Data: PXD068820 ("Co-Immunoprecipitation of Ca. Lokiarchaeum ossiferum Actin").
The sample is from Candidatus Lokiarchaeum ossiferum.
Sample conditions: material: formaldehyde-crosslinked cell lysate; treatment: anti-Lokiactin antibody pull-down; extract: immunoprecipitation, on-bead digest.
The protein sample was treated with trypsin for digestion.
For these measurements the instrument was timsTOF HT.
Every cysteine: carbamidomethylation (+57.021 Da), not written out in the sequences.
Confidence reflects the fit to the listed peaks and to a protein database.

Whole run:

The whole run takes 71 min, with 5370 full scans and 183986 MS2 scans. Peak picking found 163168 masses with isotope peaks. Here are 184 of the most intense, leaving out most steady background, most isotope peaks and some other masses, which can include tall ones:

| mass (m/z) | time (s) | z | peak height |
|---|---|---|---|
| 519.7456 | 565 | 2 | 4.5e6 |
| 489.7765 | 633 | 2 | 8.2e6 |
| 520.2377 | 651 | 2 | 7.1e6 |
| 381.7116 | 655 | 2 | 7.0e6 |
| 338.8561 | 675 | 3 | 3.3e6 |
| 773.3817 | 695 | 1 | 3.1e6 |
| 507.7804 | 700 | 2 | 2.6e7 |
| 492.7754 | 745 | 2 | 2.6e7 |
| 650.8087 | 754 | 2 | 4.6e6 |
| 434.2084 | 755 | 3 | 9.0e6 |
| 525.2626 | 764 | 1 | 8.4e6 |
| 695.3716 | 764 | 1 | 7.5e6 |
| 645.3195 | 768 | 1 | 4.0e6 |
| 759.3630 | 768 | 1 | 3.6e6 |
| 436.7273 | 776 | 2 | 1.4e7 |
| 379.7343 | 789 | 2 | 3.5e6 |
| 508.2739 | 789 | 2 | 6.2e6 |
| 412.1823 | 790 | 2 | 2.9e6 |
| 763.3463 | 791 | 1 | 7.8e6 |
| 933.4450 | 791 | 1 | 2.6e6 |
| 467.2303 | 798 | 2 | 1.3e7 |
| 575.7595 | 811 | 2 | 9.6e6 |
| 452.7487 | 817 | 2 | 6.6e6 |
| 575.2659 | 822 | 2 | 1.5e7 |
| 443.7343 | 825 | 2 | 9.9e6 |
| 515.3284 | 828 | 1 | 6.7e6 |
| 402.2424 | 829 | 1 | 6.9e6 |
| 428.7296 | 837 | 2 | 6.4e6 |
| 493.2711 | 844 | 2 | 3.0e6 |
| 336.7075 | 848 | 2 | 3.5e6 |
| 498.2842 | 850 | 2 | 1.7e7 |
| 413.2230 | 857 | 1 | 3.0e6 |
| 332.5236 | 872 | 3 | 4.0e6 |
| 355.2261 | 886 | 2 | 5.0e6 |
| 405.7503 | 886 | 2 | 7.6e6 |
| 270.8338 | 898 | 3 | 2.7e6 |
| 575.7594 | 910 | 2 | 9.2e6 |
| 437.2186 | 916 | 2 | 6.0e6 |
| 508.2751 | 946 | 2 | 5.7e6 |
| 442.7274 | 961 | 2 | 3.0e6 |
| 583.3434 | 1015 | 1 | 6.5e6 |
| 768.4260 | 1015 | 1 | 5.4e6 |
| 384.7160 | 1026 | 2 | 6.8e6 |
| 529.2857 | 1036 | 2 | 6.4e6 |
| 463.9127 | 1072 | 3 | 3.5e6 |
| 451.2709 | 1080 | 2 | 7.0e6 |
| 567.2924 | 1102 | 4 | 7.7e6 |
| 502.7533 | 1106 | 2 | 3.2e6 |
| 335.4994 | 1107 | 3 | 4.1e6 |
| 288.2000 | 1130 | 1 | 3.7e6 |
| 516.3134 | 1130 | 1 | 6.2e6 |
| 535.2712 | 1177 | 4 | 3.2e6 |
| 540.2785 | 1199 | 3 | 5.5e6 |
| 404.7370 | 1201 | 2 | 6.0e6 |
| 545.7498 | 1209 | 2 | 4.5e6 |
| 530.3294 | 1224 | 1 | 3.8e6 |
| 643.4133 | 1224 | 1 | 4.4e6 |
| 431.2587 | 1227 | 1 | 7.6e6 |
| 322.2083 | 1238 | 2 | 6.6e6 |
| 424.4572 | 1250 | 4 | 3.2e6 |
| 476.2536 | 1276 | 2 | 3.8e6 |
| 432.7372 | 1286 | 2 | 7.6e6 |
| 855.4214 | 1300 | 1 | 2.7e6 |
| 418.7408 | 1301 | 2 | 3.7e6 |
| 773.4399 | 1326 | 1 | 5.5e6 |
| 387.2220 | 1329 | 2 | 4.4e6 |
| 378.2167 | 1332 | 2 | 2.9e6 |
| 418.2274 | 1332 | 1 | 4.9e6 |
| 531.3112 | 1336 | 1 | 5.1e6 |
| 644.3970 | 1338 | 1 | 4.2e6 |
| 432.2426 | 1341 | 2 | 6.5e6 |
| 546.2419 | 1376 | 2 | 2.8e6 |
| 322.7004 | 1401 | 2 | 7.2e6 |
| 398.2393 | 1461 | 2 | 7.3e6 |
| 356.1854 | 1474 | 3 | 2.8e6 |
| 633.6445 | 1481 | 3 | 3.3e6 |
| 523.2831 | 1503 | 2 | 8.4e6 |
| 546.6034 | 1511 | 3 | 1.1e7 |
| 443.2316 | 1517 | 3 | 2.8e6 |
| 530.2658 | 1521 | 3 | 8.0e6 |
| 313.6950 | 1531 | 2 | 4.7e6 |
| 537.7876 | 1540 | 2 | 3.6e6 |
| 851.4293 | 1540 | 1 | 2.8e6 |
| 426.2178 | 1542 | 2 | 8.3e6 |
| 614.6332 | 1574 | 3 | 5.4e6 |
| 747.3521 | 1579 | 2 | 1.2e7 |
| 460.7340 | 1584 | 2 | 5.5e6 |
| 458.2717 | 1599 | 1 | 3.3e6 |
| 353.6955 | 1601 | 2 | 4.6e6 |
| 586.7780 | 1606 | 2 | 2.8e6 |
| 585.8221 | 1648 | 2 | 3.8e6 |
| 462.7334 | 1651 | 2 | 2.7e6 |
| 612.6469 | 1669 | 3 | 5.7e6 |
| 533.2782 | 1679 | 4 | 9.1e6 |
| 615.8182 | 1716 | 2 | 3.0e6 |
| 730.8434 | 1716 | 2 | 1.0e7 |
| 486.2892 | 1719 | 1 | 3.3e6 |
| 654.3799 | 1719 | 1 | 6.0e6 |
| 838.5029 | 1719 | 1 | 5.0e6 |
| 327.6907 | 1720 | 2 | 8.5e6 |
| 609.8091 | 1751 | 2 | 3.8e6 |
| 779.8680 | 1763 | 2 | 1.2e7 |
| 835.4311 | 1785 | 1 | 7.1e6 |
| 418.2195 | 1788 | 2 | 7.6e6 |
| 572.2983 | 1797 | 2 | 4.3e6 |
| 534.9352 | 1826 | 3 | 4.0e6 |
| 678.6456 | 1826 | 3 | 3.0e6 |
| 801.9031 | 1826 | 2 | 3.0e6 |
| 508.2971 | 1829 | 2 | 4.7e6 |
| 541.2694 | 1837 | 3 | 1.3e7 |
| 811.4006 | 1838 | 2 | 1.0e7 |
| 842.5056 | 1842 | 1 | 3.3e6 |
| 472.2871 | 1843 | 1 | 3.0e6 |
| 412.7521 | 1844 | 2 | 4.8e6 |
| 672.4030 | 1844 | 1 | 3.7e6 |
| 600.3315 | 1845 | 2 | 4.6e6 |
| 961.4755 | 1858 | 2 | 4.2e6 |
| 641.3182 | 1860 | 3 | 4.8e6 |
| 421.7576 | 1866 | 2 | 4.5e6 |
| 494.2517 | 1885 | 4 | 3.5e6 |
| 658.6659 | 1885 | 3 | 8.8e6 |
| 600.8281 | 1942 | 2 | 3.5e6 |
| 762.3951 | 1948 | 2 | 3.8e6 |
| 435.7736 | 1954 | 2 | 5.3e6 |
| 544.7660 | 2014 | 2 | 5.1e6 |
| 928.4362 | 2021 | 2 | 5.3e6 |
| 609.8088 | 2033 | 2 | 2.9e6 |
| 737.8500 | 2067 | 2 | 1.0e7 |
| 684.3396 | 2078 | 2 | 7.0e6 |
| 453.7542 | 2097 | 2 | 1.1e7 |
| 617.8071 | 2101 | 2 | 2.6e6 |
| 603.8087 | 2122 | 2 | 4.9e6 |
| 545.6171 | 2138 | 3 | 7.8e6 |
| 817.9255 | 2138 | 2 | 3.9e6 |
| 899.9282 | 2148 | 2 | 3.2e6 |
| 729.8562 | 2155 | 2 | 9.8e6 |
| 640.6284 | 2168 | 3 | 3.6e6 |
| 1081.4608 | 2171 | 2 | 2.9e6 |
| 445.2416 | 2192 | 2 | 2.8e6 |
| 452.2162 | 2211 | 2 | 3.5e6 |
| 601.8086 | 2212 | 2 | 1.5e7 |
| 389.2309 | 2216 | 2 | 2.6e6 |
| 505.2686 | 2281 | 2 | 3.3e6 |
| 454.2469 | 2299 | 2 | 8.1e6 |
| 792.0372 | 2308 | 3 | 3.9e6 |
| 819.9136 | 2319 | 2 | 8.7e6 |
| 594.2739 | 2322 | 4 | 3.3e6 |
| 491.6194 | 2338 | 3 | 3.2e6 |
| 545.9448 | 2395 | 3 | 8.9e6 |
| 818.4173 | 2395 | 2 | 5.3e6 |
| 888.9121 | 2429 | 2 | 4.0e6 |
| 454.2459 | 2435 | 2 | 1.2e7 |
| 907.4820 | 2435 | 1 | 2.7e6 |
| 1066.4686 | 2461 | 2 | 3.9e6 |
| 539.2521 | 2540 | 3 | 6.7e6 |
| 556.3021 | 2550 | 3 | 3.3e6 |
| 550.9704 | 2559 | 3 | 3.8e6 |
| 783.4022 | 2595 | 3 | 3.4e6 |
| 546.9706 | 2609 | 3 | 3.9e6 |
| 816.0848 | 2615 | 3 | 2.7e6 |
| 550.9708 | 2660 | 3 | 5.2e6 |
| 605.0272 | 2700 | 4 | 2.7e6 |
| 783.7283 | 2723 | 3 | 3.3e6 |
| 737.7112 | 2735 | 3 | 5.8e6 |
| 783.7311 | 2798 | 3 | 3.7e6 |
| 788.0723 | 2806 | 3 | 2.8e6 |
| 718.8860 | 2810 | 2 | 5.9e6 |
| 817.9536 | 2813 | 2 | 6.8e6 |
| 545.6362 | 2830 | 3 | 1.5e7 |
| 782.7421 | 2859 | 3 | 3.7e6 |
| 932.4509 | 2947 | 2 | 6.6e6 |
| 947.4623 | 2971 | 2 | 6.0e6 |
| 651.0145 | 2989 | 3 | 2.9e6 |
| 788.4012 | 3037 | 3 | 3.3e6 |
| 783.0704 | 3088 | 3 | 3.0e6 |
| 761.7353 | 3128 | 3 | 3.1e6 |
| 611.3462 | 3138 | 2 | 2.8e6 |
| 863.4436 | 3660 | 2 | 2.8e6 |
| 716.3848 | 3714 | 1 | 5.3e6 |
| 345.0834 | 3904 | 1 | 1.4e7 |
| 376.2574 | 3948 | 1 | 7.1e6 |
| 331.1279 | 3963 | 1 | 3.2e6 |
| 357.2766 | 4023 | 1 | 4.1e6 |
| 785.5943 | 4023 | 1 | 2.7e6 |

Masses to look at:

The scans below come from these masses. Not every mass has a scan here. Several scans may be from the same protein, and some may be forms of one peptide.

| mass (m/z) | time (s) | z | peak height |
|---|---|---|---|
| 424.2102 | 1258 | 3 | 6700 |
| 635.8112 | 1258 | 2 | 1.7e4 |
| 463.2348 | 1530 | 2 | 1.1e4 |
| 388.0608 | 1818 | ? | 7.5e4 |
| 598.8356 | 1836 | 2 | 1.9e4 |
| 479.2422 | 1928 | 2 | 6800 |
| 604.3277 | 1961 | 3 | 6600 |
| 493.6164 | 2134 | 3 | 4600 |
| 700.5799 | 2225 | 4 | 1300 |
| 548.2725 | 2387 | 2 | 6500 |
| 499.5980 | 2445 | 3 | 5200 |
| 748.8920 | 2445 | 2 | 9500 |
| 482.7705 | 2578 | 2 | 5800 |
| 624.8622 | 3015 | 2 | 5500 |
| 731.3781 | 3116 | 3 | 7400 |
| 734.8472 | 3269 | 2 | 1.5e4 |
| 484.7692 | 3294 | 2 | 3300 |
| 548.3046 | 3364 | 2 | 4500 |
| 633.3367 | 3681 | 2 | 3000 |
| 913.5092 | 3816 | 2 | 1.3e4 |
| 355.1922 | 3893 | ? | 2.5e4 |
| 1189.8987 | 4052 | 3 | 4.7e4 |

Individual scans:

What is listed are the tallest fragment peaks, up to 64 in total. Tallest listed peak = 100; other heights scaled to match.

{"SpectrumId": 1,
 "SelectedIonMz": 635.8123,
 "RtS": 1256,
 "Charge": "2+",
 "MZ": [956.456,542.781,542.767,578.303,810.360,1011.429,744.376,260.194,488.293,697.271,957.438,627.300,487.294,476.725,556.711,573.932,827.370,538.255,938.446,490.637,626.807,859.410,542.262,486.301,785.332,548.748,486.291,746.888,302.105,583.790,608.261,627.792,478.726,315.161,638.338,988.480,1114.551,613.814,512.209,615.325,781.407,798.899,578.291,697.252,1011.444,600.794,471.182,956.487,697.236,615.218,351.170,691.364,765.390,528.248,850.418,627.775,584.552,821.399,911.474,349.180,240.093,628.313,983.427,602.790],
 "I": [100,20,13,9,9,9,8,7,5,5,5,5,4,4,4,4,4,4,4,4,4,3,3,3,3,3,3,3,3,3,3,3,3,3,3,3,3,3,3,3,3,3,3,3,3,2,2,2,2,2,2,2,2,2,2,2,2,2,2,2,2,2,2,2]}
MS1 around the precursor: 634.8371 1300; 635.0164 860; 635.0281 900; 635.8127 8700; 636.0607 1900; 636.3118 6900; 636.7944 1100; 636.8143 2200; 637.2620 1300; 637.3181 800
Peptide call: DAKPDEEPEIK
Match probability: 99%
Source protein: Tetrahedral aminopeptidase (NEF87_002436, A0ABY6HRL5)
Ion assignments: 260.194 [y2], 315.161 [b3], 478.726 [y8(2+)], 486.291 [y4], 542.781 [y9(2+)], 578.303 [y10(2+)], 615.325 [y5], 626.807 [precursor-18(2+)], 627.300 [precursor-17(2+)], 697.271 [int PDEEPE], 744.376 [y6], 785.332 [b7], 859.410 [y7], 938.446 [y8-18], 956.456 [y8], 983.427 [a9], 1011.429 [b9]

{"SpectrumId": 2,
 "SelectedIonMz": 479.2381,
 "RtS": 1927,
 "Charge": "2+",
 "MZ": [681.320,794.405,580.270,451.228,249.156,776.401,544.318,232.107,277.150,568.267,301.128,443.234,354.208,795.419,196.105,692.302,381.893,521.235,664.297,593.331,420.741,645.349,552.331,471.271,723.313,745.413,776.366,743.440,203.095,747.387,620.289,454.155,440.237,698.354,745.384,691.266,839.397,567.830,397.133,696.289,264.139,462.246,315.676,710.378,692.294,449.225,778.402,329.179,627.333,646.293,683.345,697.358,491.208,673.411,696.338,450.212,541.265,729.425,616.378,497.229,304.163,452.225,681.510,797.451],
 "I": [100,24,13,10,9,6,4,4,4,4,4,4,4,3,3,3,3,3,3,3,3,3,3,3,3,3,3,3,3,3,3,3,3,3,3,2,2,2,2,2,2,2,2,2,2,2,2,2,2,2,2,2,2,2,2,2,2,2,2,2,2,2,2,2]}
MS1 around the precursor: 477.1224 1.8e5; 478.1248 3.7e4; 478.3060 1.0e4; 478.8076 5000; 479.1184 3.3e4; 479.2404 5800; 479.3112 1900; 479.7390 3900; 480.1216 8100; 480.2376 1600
Peptide call: YLTEFER
Match probability: 90%
Source protein: Uncharacterized protein (NEF87_004633, A0ABY6HY84)
Ion assignments: 249.156 [a2], 277.150 [b2], 304.163 [y2], 451.228 [y3], 580.270 [y4], 664.297 [y5-17], 681.320 [y5], 776.401 [y6-18], 794.405 [y6]

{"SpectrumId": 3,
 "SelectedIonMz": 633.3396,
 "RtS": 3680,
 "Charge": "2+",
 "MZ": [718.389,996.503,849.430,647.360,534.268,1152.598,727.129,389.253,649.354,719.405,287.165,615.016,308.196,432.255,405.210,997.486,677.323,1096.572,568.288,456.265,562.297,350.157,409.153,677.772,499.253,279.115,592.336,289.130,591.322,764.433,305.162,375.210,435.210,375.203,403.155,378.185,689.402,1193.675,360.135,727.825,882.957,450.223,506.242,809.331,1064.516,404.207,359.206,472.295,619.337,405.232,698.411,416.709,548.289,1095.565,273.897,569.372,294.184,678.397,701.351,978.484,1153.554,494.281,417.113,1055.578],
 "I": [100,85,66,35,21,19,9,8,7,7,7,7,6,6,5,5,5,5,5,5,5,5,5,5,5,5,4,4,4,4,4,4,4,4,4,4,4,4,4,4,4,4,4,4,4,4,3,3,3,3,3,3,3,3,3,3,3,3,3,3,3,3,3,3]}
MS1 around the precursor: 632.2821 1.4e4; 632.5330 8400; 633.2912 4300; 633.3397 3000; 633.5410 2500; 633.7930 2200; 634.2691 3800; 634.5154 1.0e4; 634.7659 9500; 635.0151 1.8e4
Peptide call: IGVFMALEVMR
Match probability: 99%
Source protein: Tetrahedral aminopeptidase (NEF87_002436, A0ABY6HRL5)
Ion assignments: 279.115 [int FM], 289.130 [y2-17], 378.185 [int VFM], 405.232 [y3], 416.709 [y7-17(2+)], 534.268 [y4], 548.289 [b5], 568.288 [y10-17(2+)], 619.337 [b6], 647.360 [y5], 701.351 [y6-17], 718.389 [y6], 849.430 [y7], 978.484 [y8-18], 996.503 [y8], 1095.565 [y9], 1152.598 [y10]

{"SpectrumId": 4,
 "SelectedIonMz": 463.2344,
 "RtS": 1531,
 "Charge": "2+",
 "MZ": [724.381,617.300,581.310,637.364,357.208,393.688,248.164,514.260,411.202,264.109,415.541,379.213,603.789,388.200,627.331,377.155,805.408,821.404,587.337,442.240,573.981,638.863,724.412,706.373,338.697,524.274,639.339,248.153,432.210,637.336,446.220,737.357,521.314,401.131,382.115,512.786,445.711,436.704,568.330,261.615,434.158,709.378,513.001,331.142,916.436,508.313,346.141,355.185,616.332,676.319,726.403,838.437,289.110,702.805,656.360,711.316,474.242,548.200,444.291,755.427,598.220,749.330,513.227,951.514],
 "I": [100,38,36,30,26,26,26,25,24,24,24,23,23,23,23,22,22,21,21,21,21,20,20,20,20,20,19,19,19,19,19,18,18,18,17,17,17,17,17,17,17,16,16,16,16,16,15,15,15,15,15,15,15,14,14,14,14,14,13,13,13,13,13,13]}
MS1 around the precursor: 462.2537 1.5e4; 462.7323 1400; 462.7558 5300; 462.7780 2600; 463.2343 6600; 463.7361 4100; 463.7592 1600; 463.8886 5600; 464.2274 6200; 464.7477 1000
Peptide call: SNSELFTK
Match probability: 98%
Source protein: Uncharacterized protein (NEF87_004633, A0ABY6HY84)
Ion assignments: 248.164 [y2], 289.110 [b3], 401.131 [b4-17], 411.202 [y7-17(2+)], 508.313 [y4], 513.227 [b5-18], 637.364 [y5], 706.373 [y6-18], 724.381 [y6], 821.404 [y7-17], 838.437 [y7]

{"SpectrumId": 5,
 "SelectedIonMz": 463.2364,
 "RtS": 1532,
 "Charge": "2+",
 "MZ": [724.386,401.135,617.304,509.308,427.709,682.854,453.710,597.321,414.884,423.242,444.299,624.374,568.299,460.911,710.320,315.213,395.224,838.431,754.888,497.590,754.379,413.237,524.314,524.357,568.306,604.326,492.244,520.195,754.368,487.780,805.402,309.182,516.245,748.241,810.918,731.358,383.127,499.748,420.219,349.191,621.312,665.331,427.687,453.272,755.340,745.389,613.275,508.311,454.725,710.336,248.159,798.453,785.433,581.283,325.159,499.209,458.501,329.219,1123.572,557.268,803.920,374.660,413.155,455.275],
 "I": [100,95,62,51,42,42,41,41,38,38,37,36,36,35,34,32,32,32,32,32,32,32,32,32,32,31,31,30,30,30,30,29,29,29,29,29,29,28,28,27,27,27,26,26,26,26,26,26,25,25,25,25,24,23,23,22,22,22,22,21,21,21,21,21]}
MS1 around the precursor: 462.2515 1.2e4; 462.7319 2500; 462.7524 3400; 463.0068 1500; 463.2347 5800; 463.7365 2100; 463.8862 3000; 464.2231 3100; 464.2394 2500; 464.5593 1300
Same precursor as scan 4 and at about the same time. The peaks in common include scan 4's y2, y4, y6 and y7.
Peptide call: SNSELFTK
Match probability: 95%
Source protein: Uncharacterized protein (NEF87_004633, A0ABY6HY84)
Ion assignments: 248.159 [y2], 395.224 [y3], 401.135 [b4-17], 454.725 [precursor-17(2+)], 508.311 [y4], 724.386 [y6], 838.431 [y7]

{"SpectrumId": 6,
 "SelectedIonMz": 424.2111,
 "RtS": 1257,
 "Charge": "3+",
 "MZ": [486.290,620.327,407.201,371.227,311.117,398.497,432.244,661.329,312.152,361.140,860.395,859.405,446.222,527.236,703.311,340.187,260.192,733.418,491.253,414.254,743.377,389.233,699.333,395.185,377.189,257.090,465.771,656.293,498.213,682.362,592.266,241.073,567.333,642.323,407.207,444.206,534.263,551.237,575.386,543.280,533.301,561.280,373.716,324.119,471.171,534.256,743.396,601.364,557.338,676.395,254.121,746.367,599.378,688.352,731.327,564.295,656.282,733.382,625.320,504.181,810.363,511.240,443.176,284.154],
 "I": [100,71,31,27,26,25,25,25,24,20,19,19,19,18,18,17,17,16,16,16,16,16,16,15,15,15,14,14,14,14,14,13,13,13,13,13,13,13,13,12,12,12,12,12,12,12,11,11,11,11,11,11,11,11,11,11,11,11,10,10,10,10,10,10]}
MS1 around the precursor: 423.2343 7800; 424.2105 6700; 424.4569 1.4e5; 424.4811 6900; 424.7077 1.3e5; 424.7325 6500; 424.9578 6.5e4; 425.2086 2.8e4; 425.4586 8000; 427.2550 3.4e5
The same neutral mass as scan 1, in a different charge state and at about the same time. Shared peaks include that scan's y2, y4 and y7.
Peptide call: DAKPDEEPEIK
Match probability: 98%
Source protein: Tetrahedral aminopeptidase (NEF87_002436, A0ABY6HRL5)
Ion assignments: 260.192 [y2], 371.227 [y3-18], 389.233 [y3], 395.185 [b4-17], 486.290 [y4], 527.236 [b5], 534.263 [y9-17(2+)], 656.293 [b6], 859.405 [y7]

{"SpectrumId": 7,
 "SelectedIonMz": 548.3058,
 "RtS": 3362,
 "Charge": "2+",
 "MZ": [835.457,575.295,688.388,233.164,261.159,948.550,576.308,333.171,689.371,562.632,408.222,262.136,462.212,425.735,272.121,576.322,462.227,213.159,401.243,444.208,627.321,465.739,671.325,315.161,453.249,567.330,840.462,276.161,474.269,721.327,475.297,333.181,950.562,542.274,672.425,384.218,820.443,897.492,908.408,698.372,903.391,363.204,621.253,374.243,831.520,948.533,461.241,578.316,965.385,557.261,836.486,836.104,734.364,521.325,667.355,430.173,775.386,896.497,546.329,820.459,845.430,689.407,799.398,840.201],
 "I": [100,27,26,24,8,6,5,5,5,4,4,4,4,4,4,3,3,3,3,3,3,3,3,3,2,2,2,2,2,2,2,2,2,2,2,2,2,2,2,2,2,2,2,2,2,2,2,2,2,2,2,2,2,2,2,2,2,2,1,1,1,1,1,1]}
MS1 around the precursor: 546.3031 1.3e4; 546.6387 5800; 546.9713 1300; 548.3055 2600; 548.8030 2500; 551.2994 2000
Peptide call: FIFLLEADK
Match probability: 99%
Source protein: Uncharacterized protein (NEF87_004633, A0ABY6HY84)
Ion assignments: 233.164 [a2], 261.159 [b2], 262.136 [y2], 315.161 [y3-18], 333.181 [y3], 374.243 [int IFL], 408.222 [b3], 444.208 [y4-18], 462.212 [y4], 575.295 [y5], 688.388 [y6], 835.457 [y7], 948.533 [y8]

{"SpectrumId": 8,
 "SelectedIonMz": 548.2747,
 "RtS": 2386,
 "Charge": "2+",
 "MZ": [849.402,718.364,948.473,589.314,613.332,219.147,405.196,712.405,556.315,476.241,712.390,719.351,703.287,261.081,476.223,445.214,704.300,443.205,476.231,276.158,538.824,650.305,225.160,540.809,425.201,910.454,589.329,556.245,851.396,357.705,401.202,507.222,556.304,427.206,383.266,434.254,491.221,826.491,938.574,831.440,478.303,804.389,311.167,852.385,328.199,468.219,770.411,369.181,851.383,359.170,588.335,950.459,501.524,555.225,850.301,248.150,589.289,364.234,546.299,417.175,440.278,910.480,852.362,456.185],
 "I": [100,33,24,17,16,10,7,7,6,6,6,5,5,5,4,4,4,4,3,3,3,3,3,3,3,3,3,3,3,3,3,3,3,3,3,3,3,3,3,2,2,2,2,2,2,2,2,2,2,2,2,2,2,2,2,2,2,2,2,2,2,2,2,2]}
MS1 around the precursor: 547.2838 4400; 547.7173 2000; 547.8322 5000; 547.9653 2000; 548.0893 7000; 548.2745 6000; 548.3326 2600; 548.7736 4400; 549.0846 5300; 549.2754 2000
Peptide call: FVMELAEEK
Match probability: 99%
Source protein: Tetrahedral aminopeptidase (NEF87_002436, A0ABY6HRL5)
Ion assignments: 219.147 [a2], 276.158 [y2], 405.196 [y3], 425.201 [y7(2+)], 476.231 [y4], 507.222 [b4], 589.314 [y5], 718.364 [y6], 849.402 [y7], 948.473 [y8]

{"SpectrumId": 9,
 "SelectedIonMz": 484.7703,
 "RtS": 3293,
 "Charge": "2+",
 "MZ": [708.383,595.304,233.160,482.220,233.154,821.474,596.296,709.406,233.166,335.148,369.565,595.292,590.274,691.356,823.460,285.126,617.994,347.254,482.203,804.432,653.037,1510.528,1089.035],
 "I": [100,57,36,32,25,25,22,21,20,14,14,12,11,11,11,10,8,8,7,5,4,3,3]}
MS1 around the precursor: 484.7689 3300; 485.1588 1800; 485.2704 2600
Peptide call: FLILFCR
Match probability: 98%
Source protein: Peptidase M20 dimerisation domain-containing protein (NEF87_000640, A0ABY6HLH0)
Ion assignments: 233.166 [a2], 335.148 [y2], 482.220 [y3], 595.304 [y4], 691.356 [y5-17], 708.383 [y5], 821.474 [y6]

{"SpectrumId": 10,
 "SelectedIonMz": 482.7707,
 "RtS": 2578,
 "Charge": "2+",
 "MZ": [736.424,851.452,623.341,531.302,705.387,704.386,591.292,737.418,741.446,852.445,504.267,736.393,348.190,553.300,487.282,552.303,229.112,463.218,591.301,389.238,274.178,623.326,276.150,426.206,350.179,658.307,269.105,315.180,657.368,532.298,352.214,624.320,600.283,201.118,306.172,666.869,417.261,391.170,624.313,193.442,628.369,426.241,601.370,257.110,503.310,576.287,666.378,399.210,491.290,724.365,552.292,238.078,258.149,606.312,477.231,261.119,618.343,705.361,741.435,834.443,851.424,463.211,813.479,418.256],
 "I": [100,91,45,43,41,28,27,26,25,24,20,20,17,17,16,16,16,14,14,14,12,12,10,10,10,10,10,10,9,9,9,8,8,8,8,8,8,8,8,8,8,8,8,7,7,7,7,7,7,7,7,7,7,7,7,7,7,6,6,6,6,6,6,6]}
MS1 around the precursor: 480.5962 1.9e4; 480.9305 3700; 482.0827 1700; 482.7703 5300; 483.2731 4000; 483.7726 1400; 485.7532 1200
Peptide call: LDLAYLEK
Match probability: 99%
Source protein: Tetrahedral aminopeptidase (NEF87_002436, A0ABY6HRL5)
Ion assignments: 348.190 [int LAY], 389.238 [y3], 463.218 [int DLAY], 552.303 [y4], 606.312 [y5-17], 623.341 [y5], 736.424 [y6], 851.452 [y7]

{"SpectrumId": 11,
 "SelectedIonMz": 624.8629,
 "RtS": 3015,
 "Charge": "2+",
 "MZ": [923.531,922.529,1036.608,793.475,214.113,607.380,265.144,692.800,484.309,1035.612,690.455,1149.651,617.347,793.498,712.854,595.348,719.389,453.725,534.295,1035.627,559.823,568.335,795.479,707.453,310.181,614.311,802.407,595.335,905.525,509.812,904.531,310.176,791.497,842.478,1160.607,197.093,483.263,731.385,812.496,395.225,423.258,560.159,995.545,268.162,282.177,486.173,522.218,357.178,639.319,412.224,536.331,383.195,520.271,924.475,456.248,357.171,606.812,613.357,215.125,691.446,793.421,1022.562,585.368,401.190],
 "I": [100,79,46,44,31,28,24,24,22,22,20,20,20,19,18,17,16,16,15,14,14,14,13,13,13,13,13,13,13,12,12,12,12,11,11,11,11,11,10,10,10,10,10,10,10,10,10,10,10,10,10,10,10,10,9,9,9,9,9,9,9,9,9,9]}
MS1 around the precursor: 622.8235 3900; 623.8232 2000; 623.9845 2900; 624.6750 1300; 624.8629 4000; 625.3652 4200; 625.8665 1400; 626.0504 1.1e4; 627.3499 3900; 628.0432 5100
Peptide call: VNIESVALLYK
Match probability: 99%
Source protein: Peptidase M20 dimerisation domain-containing protein (NEF87_000640, A0ABY6HLH0)
Ion assignments: 197.093 [b2-17], 310.176 [y2], 357.178 [int NIE], 423.258 [y3], 456.248 [b4], 607.380 [y5], 793.475 [y7], 904.531 [y8-18], 922.529 [y8], 1035.612 [y9], 1149.651 [y10]

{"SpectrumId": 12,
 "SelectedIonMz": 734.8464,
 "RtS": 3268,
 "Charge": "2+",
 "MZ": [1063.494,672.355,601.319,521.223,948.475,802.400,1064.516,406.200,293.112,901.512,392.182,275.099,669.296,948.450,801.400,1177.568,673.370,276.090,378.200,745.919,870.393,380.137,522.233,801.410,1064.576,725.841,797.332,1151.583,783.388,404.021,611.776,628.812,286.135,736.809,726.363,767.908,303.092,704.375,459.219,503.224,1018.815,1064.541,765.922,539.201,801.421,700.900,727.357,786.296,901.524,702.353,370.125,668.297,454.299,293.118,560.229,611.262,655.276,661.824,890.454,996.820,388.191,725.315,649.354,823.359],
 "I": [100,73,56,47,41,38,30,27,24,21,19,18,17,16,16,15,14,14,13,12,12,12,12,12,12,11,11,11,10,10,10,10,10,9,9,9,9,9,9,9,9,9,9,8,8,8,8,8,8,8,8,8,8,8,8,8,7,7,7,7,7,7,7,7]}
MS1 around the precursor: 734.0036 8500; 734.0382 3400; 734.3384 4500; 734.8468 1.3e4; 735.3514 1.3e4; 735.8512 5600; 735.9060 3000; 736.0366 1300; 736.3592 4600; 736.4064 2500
Peptide call: (ac)-SYIDFEAPDELK
Match probability: 99%
Source protein: 50S ribosomal protein L7Ae (NEF87_001280, A0ABY6HNB2)
Ion assignments: 275.099 [b2-18], 293.112 [b2], 378.200 [a3], 388.191 [b3-18], 392.182 [int YID], 406.200 [b3], 521.223 [b4], 601.319 [y5], 661.824 [y11-17(2+)], 668.297 [b5], 672.355 [y6], 725.841 [precursor-18(2+)], 783.388 [y7-18], 797.332 [b6], 801.400 [y7], 948.475 [y8], 1063.494 [y9]

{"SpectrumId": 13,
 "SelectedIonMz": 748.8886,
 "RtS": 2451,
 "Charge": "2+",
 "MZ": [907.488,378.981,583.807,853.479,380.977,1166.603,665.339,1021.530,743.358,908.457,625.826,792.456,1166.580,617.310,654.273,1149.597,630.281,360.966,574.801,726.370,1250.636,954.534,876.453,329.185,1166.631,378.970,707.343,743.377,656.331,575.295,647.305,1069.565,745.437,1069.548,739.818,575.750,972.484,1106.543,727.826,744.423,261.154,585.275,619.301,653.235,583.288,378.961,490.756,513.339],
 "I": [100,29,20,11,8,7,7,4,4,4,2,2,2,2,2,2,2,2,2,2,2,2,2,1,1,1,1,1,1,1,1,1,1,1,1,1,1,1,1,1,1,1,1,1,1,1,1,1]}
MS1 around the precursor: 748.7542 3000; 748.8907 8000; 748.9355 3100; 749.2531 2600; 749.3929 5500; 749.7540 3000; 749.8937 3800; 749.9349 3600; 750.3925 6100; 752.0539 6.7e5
Peptide call: FVTQNYQEILNK
Match probability: 99%
Source protein: Peptidase M20 dimerisation domain-containing protein (NEF87_000640, A0ABY6HLH0)
Ion assignments: 261.154 [y2], 575.295 [y9(2+)], 617.310 [y10-17(2+)], 625.826 [y10(2+)], 744.423 [y6], 907.488 [y7], 1021.530 [y8], 1149.597 [y9], 1250.636 [y10]

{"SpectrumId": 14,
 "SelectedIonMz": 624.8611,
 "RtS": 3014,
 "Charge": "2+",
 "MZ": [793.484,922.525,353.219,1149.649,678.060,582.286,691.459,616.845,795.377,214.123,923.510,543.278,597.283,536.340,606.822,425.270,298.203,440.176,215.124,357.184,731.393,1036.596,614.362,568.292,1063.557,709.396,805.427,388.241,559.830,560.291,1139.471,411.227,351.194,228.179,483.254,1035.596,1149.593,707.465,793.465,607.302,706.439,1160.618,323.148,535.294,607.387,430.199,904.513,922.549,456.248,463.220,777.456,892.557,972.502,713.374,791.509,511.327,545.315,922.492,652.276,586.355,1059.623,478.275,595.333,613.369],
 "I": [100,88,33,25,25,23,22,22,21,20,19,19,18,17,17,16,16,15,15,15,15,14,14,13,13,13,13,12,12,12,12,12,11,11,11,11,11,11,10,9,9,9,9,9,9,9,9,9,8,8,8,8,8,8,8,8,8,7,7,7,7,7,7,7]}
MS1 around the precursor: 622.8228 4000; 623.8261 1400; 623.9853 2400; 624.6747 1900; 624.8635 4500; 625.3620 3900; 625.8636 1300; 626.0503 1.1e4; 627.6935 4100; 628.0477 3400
The same precursor as scan 11 and at about the same time. The peaks in common include that scan's b4, y5, y7, y8, y9 and y10.
Peptide call: VNIESVALLYK
Match probability: 99%
Source protein: Peptidase M20 dimerisation domain-containing protein (NEF87_000640, A0ABY6HLH0)
Ion assignments: 388.241 [y7-18(2+)], 456.248 [b4], 536.340 [y4], 543.278 [b5], 607.387 [y5], 706.439 [y6], 713.374 [b7], 793.484 [y7], 904.513 [y8-18], 922.525 [y8], 1035.596 [y9], 1036.596 [y9 M+1], 1149.649 [y10]

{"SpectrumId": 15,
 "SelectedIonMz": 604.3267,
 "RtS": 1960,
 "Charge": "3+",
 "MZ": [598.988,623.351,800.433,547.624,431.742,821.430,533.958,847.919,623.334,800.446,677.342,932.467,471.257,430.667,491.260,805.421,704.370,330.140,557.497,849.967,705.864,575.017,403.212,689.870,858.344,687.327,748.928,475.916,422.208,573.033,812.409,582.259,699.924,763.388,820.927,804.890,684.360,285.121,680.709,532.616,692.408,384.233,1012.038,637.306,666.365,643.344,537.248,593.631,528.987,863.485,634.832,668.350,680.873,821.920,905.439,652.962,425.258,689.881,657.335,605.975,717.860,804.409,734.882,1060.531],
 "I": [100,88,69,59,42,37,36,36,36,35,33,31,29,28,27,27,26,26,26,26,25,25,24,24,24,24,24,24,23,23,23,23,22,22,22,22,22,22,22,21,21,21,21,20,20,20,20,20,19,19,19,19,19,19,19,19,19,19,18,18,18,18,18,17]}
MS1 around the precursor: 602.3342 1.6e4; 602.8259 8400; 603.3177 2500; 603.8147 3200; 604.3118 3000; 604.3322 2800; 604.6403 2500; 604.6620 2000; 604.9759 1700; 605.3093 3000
Peptide call: NRLSWFQQKPGQPPK
Match probability: 98%
Ion assignments: 384.233 [b3], 431.742 [y8-17(2+)], 471.257 [b4], 623.351 [y6], 634.832 [b10-17(2+)], 643.344 [b10(2+)], 657.335 [b5], 705.864 [y12-17(2+)], 804.409 [b6], 932.467 [b7], 1060.531 [b8]

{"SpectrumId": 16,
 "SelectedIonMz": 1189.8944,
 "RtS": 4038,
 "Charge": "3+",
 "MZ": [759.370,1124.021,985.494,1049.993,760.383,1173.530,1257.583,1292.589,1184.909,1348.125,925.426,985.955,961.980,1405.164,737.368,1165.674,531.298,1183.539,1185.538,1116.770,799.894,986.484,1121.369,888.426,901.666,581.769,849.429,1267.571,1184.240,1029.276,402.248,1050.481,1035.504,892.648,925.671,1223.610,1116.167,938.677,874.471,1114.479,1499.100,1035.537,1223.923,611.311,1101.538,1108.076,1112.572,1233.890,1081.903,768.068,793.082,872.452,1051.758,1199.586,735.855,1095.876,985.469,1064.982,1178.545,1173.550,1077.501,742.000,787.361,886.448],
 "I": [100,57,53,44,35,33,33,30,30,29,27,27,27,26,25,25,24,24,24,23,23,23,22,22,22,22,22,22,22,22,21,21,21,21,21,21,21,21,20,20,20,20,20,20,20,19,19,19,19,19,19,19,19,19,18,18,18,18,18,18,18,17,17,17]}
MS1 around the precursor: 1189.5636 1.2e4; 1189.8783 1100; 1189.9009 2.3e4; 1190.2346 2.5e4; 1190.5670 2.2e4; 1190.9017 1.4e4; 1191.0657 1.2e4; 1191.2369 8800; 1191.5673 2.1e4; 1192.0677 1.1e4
Peptide call: TPEVTCVVVDVSQDDPEVQFTWYINNEQVR with an M+1 precursor
Match probability: 60%
Next best: TPEVTCVVVDVSQ(deam)DDPEVQFTWYINNEQVR, 10%
Ion assignments, assuming the first: 402.248 [y3], 531.298 [y4], 611.311 [y9(2+)], 759.370 [y6], 787.361 [b7], 872.452 [y7], 886.448 [b8], 961.980 [y15(2+)], 985.494 [b9], 1035.537 [y8], 1183.539 [precursor-18(3+)], 1199.586 [b11]

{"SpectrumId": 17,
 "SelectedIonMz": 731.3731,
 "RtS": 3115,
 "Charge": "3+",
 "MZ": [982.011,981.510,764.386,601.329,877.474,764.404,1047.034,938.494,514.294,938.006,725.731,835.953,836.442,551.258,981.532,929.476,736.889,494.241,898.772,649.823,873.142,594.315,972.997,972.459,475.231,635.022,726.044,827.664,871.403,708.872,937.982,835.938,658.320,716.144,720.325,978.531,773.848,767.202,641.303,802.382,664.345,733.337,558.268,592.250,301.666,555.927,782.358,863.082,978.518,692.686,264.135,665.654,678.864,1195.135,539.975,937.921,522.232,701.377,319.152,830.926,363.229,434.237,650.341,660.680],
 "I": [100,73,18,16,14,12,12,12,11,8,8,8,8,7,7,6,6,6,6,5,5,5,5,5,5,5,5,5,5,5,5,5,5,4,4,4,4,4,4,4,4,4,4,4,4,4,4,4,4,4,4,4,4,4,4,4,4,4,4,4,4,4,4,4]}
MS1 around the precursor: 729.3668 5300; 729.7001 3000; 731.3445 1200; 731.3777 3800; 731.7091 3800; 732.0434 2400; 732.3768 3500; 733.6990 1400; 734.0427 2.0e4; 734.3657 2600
Peptide call: VMSGFSLNHQLTIYSPIER
Match probability: 99%
Source protein: Uncharacterized protein (NEF87_004633, A0ABY6HY84)
Ion assignments: 494.241 [a5], 514.294 [y4], 522.232 [b5], 551.258 [b10(2+)], 601.329 [y5], 649.823 [b12-17(2+)], 658.320 [b12(2+)], 678.864 [y11(2+)], 764.386 [y6], 830.926 [b15-18(2+)], 835.953 [y14(2+)], 877.474 [y7], 929.476 [y16-17(2+)], 937.982 [y16(2+)], 972.997 [y17-17(2+)], 978.531 [y8], 981.510 [y17(2+)], 982.011 [y17(2+) M+1], 1047.034 [y18(2+)]

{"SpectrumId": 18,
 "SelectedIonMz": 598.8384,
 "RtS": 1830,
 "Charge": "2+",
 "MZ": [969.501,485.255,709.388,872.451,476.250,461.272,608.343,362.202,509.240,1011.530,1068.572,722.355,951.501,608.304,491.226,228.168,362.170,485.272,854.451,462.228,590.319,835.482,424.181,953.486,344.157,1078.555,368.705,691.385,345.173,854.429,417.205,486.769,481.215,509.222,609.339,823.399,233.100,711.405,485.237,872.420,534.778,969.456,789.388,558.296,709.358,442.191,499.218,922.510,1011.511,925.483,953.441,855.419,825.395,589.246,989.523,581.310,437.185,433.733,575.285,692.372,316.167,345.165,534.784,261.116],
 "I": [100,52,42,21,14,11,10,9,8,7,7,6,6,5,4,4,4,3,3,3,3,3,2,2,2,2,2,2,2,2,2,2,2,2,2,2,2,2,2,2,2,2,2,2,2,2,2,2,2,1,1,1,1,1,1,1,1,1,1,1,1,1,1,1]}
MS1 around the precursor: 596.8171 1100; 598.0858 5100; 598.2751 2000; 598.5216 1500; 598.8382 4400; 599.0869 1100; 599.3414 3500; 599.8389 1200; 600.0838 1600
Peptide call: KVPYTFVNTK
Match probability: 99%
Source protein: 50S ribosomal protein L7Ae (NEF87_001280, A0ABY6HNB2)
Ion assignments: 228.168 [b2], 345.173 [y3-17], 362.170 [int PYT], 362.202 [y3], 368.705 [b6(2+)], 461.272 [y4], 476.250 [y8-18(2+)], 485.255 [y8(2+)], 509.240 [int PYTF], 534.784 [y9(2+)], 590.319 [precursor-17(2+)], 608.304 [int PYTFV], 608.343 [y5], 709.388 [y6], 722.355 [int PYTFVN], 855.419 [y7-17], 872.451 [y7], 951.501 [y8-18], 969.501 [y8], 1068.572 [y9]

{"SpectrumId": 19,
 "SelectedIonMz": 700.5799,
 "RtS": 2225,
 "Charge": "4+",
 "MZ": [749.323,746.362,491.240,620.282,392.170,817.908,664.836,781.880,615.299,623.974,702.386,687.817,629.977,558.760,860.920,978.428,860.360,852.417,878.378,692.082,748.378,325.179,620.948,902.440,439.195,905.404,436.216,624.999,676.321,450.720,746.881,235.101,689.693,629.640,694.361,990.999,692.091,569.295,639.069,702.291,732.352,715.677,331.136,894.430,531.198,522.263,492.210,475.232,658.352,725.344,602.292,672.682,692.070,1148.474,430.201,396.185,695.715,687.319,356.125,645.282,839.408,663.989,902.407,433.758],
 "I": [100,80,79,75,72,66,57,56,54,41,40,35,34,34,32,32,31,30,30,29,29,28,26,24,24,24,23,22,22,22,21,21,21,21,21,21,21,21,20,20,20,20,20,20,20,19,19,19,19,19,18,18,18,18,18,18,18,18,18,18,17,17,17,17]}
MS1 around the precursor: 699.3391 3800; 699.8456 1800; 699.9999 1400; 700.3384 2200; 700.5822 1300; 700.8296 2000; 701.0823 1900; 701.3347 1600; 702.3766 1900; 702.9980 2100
Peptide call: LSDDHISHPNIVYAASTTQEEVGCR
Match probability: 99%
Source protein: Tetrahedral aminopeptidase (NEF87_002436, A0ABY6HRL5)
Ion assignments: 392.170 [y3], 439.195 [y7(2+)], 491.240 [y4], 558.760 [b10(2+)], 615.299 [b11(2+)], 620.282 [y5], 658.352 [int PNIVYA], 664.836 [b12(2+)], 746.362 [b13(2+)], 749.323 [y6], 781.880 [b14(2+)], 852.417 [b16-17(2+)], 860.360 [y7-17], 860.920 [b16(2+)], 902.440 [b17-18(2+)], 905.404 [b8], 978.428 [y8]

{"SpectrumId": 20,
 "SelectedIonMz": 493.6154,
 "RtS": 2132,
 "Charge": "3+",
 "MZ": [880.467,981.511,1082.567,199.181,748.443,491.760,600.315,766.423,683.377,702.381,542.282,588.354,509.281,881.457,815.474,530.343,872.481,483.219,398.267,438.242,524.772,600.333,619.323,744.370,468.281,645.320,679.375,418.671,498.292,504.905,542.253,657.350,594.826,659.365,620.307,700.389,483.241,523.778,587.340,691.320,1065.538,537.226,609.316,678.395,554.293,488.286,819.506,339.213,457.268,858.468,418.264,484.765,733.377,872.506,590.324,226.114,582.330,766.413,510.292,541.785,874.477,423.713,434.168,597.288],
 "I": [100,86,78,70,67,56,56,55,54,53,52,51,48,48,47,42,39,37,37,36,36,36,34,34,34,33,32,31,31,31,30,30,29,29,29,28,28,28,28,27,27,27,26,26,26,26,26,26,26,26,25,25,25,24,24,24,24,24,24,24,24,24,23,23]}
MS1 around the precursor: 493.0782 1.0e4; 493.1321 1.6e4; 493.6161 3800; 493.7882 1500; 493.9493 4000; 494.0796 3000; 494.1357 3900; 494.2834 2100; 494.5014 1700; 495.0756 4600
Peptide call: IIGITTNGSLAGPHK
Match probability: 99%
Source protein: Tetrahedral aminopeptidase (NEF87_002436, A0ABY6HRL5)
Ion assignments: 199.181 [a2], 438.242 [y4], 509.281 [y5], 541.785 [y11(2+)], 683.377 [y14(2+)], 766.423 [y8], 880.467 [y9], 981.511 [y10], 1065.538 [y11-17], 1082.567 [y11]
Probably mixed in: IGIDVAVNGK (2+, m/z 493.29): 488.286 [y5], 498.292 [b5], 702.381 [y7], 872.481 [y9]

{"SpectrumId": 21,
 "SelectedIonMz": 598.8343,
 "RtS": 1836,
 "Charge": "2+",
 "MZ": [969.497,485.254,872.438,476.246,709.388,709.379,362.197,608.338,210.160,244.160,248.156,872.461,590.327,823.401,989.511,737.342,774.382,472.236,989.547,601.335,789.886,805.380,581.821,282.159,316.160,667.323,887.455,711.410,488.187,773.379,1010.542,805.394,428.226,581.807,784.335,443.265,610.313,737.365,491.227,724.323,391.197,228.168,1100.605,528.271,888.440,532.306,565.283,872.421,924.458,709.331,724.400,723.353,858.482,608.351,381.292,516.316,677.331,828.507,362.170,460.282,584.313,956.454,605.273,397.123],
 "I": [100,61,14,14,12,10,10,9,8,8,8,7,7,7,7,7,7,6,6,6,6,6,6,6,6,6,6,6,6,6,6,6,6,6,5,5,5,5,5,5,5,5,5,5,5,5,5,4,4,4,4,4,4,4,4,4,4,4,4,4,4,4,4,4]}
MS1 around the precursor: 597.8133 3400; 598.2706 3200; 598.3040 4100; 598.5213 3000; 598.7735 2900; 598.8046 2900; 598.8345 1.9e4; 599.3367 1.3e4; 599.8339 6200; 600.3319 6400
Same precursor as scan 18 and at about the same time. The peaks in common include scan 18's b2, y3, y5, y6, y7, y8 and y8(2+).
Peptide call: KVPYTFVNTK
Match probability: 99%
Source protein: 50S ribosomal protein L7Ae (NEF87_001280, A0ABY6HNB2)
Ion assignments: 210.160 [b2-18], 228.168 [b2], 248.156 [y2], 362.170 [int PYT], 362.197 [y3], 443.265 [y4-18], 476.246 [y8-18(2+)], 485.254 [y8(2+)], 590.327 [precursor-17(2+)], 608.338 [y5], 709.388 [y6], 872.461 [y7], 969.497 [y8]

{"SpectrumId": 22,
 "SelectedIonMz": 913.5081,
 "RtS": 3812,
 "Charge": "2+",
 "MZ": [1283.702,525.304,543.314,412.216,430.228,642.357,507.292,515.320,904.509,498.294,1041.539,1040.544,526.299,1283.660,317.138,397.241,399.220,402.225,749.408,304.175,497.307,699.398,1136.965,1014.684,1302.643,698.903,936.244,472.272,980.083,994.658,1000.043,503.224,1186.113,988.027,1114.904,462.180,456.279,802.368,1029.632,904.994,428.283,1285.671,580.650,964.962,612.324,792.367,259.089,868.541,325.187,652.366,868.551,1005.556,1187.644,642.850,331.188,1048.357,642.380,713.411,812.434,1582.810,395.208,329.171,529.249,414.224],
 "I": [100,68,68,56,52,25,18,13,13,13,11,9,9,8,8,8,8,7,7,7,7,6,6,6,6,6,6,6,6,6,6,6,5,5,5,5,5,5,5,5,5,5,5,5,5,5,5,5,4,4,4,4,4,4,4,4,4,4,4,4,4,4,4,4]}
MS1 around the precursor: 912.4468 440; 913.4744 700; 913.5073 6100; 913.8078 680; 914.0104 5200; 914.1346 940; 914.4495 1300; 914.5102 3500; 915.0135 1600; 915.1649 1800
Peptide call: SAGITIPCSALAVLDIPK
Match probability: 90%
Source protein: 50S ribosomal protein L7Ae (NEF87_001280, A0ABY6HNB2)
Ion assignments: 412.216 [b5-18], 430.228 [b5], 472.272 [y4], 515.320 [a6], 525.304 [b6-18], 543.314 [b6], 642.357 [y12(2+)], 698.903 [y13(2+)], 749.408 [y14(2+)], 868.551 [y8], 904.509 [precursor-18(2+)], 904.994 [precursor-17(2+)], 1283.702 [y12]

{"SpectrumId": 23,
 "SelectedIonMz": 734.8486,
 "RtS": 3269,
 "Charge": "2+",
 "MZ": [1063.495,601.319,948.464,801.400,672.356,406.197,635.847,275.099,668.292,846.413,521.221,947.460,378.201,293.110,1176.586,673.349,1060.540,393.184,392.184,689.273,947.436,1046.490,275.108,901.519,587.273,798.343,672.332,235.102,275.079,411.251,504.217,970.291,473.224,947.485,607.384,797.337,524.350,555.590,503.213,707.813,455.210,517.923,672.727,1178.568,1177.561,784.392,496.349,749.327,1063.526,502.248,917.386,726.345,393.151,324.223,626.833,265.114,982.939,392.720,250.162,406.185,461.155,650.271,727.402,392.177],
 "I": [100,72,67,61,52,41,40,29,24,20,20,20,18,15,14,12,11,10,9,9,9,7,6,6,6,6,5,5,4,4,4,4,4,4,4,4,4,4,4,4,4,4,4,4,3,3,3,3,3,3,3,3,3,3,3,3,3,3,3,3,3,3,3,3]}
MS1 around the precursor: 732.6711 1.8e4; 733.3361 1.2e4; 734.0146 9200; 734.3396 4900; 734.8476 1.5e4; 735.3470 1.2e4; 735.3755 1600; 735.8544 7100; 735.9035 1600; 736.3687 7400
Same precursor as scan 12 and at about the same time. Recurring here: scan 12's b4, b5, b6, y5, y6, y7, y8 and y9.
Peptide call: (ac)-SYIDFEAPDELK
Match probability: 99%
Source protein: 50S ribosomal protein L7Ae (NEF87_001280, A0ABY6HNB2)
Ion assignments: 293.110 [b2], 378.201 [a3], 392.184 [int YID], 406.197 [b3], 455.210 [int PDEL], 503.213 [b4-18], 521.221 [b4], 601.319 [y5], 668.292 [b5], 672.356 [y6], 797.337 [b6], 801.400 [y7], 948.464 [y8], 1063.495 [y9], 1176.586 [y10]

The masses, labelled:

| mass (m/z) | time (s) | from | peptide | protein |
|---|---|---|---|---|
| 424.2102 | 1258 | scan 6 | DAKPDEEPEIK | Tetrahedral aminopeptidase (A0ABY6HRL5) |
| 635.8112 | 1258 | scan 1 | DAKPDEEPEIK | Tetrahedral aminopeptidase (A0ABY6HRL5) |
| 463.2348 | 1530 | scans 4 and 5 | SNSELFTK | Uncharacterized protein (A0ABY6HY84) |
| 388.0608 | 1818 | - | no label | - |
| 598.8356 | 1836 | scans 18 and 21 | KVPYTFVNTK | 50S ribosomal protein L7Ae (A0ABY6HNB2) |
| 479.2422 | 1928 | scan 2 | YLTEFER | Uncharacterized protein (A0ABY6HY84) |
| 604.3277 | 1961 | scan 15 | NRLSWFQQKPGQPPK | - |
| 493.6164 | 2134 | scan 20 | IIGITTNGSLAGPHK | Tetrahedral aminopeptidase (A0ABY6HRL5) |
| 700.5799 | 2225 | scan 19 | LSDDHISHPNIVYAASTTQEEVGCR | Tetrahedral aminopeptidase (A0ABY6HRL5) |
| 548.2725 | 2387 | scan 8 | FVMELAEEK | Tetrahedral aminopeptidase (A0ABY6HRL5) |
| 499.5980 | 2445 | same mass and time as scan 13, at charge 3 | FVTQNYQEILNK | Peptidase M20 dimerisation domain-containing protein (A0ABY6HLH0) |
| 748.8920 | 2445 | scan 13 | FVTQNYQEILNK | Peptidase M20 dimerisation domain-containing protein (A0ABY6HLH0) |
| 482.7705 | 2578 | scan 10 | LDLAYLEK | Tetrahedral aminopeptidase (A0ABY6HRL5) |
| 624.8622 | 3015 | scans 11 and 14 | VNIESVALLYK | Peptidase M20 dimerisation domain-containing protein (A0ABY6HLH0) |
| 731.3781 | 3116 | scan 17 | VMSGFSLNHQLTIYSPIER | Uncharacterized protein (A0ABY6HY84) |
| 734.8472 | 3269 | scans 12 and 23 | (ac)-SYIDFEAPDELK | 50S ribosomal protein L7Ae (A0ABY6HNB2) |
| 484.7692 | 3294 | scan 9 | FLILFCR | Peptidase M20 dimerisation domain-containing protein (A0ABY6HLH0) |
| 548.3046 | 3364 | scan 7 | FIFLLEADK | Uncharacterized protein (A0ABY6HY84) |
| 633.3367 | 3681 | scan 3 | IGVFMALEVMR | Tetrahedral aminopeptidase (A0ABY6HRL5) |
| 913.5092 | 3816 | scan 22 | SAGITIPCSALAVLDIPK | 50S ribosomal protein L7Ae (A0ABY6HNB2) |
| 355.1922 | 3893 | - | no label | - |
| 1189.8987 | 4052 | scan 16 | TPEVTCVVVDVSQDDPEVQFTWYINNEQVR with an M+1 precursor (uncertain) | - |

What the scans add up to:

- Scans 1, 3, 6, 8, 10, 19 and 20: 6 peptides of Tetrahedral aminopeptidase (NEF87_002436, A0ABY6HRL5). These scans cover residues 6-13, 112-126, 177-187, 201-211, 213-237 and 294-302 of its 377 residues.
- Scans 2, 4, 5, 7 and 17: 4 peptides of Uncharacterized protein (NEF87_004633, A0ABY6HY84). These scans cover residues 71-89, 98-112 and 166-174 of its 259 residues.
- Scans 9, 11, 13 and 14: 3 peptides of Peptidase M20 dimerisation domain-containing protein (NEF87_000640, A0ABY6HLH0). These scans cover residues 426-437 and 479-496 of its 502 residues.
- Scans 12, 18, 21, 22 and 23: 3 peptides of 50S ribosomal protein L7Ae (NEF87_001280, A0ABY6HNB2). These scans cover residues 2-13, 72-81 and 87-104 of its 122 residues.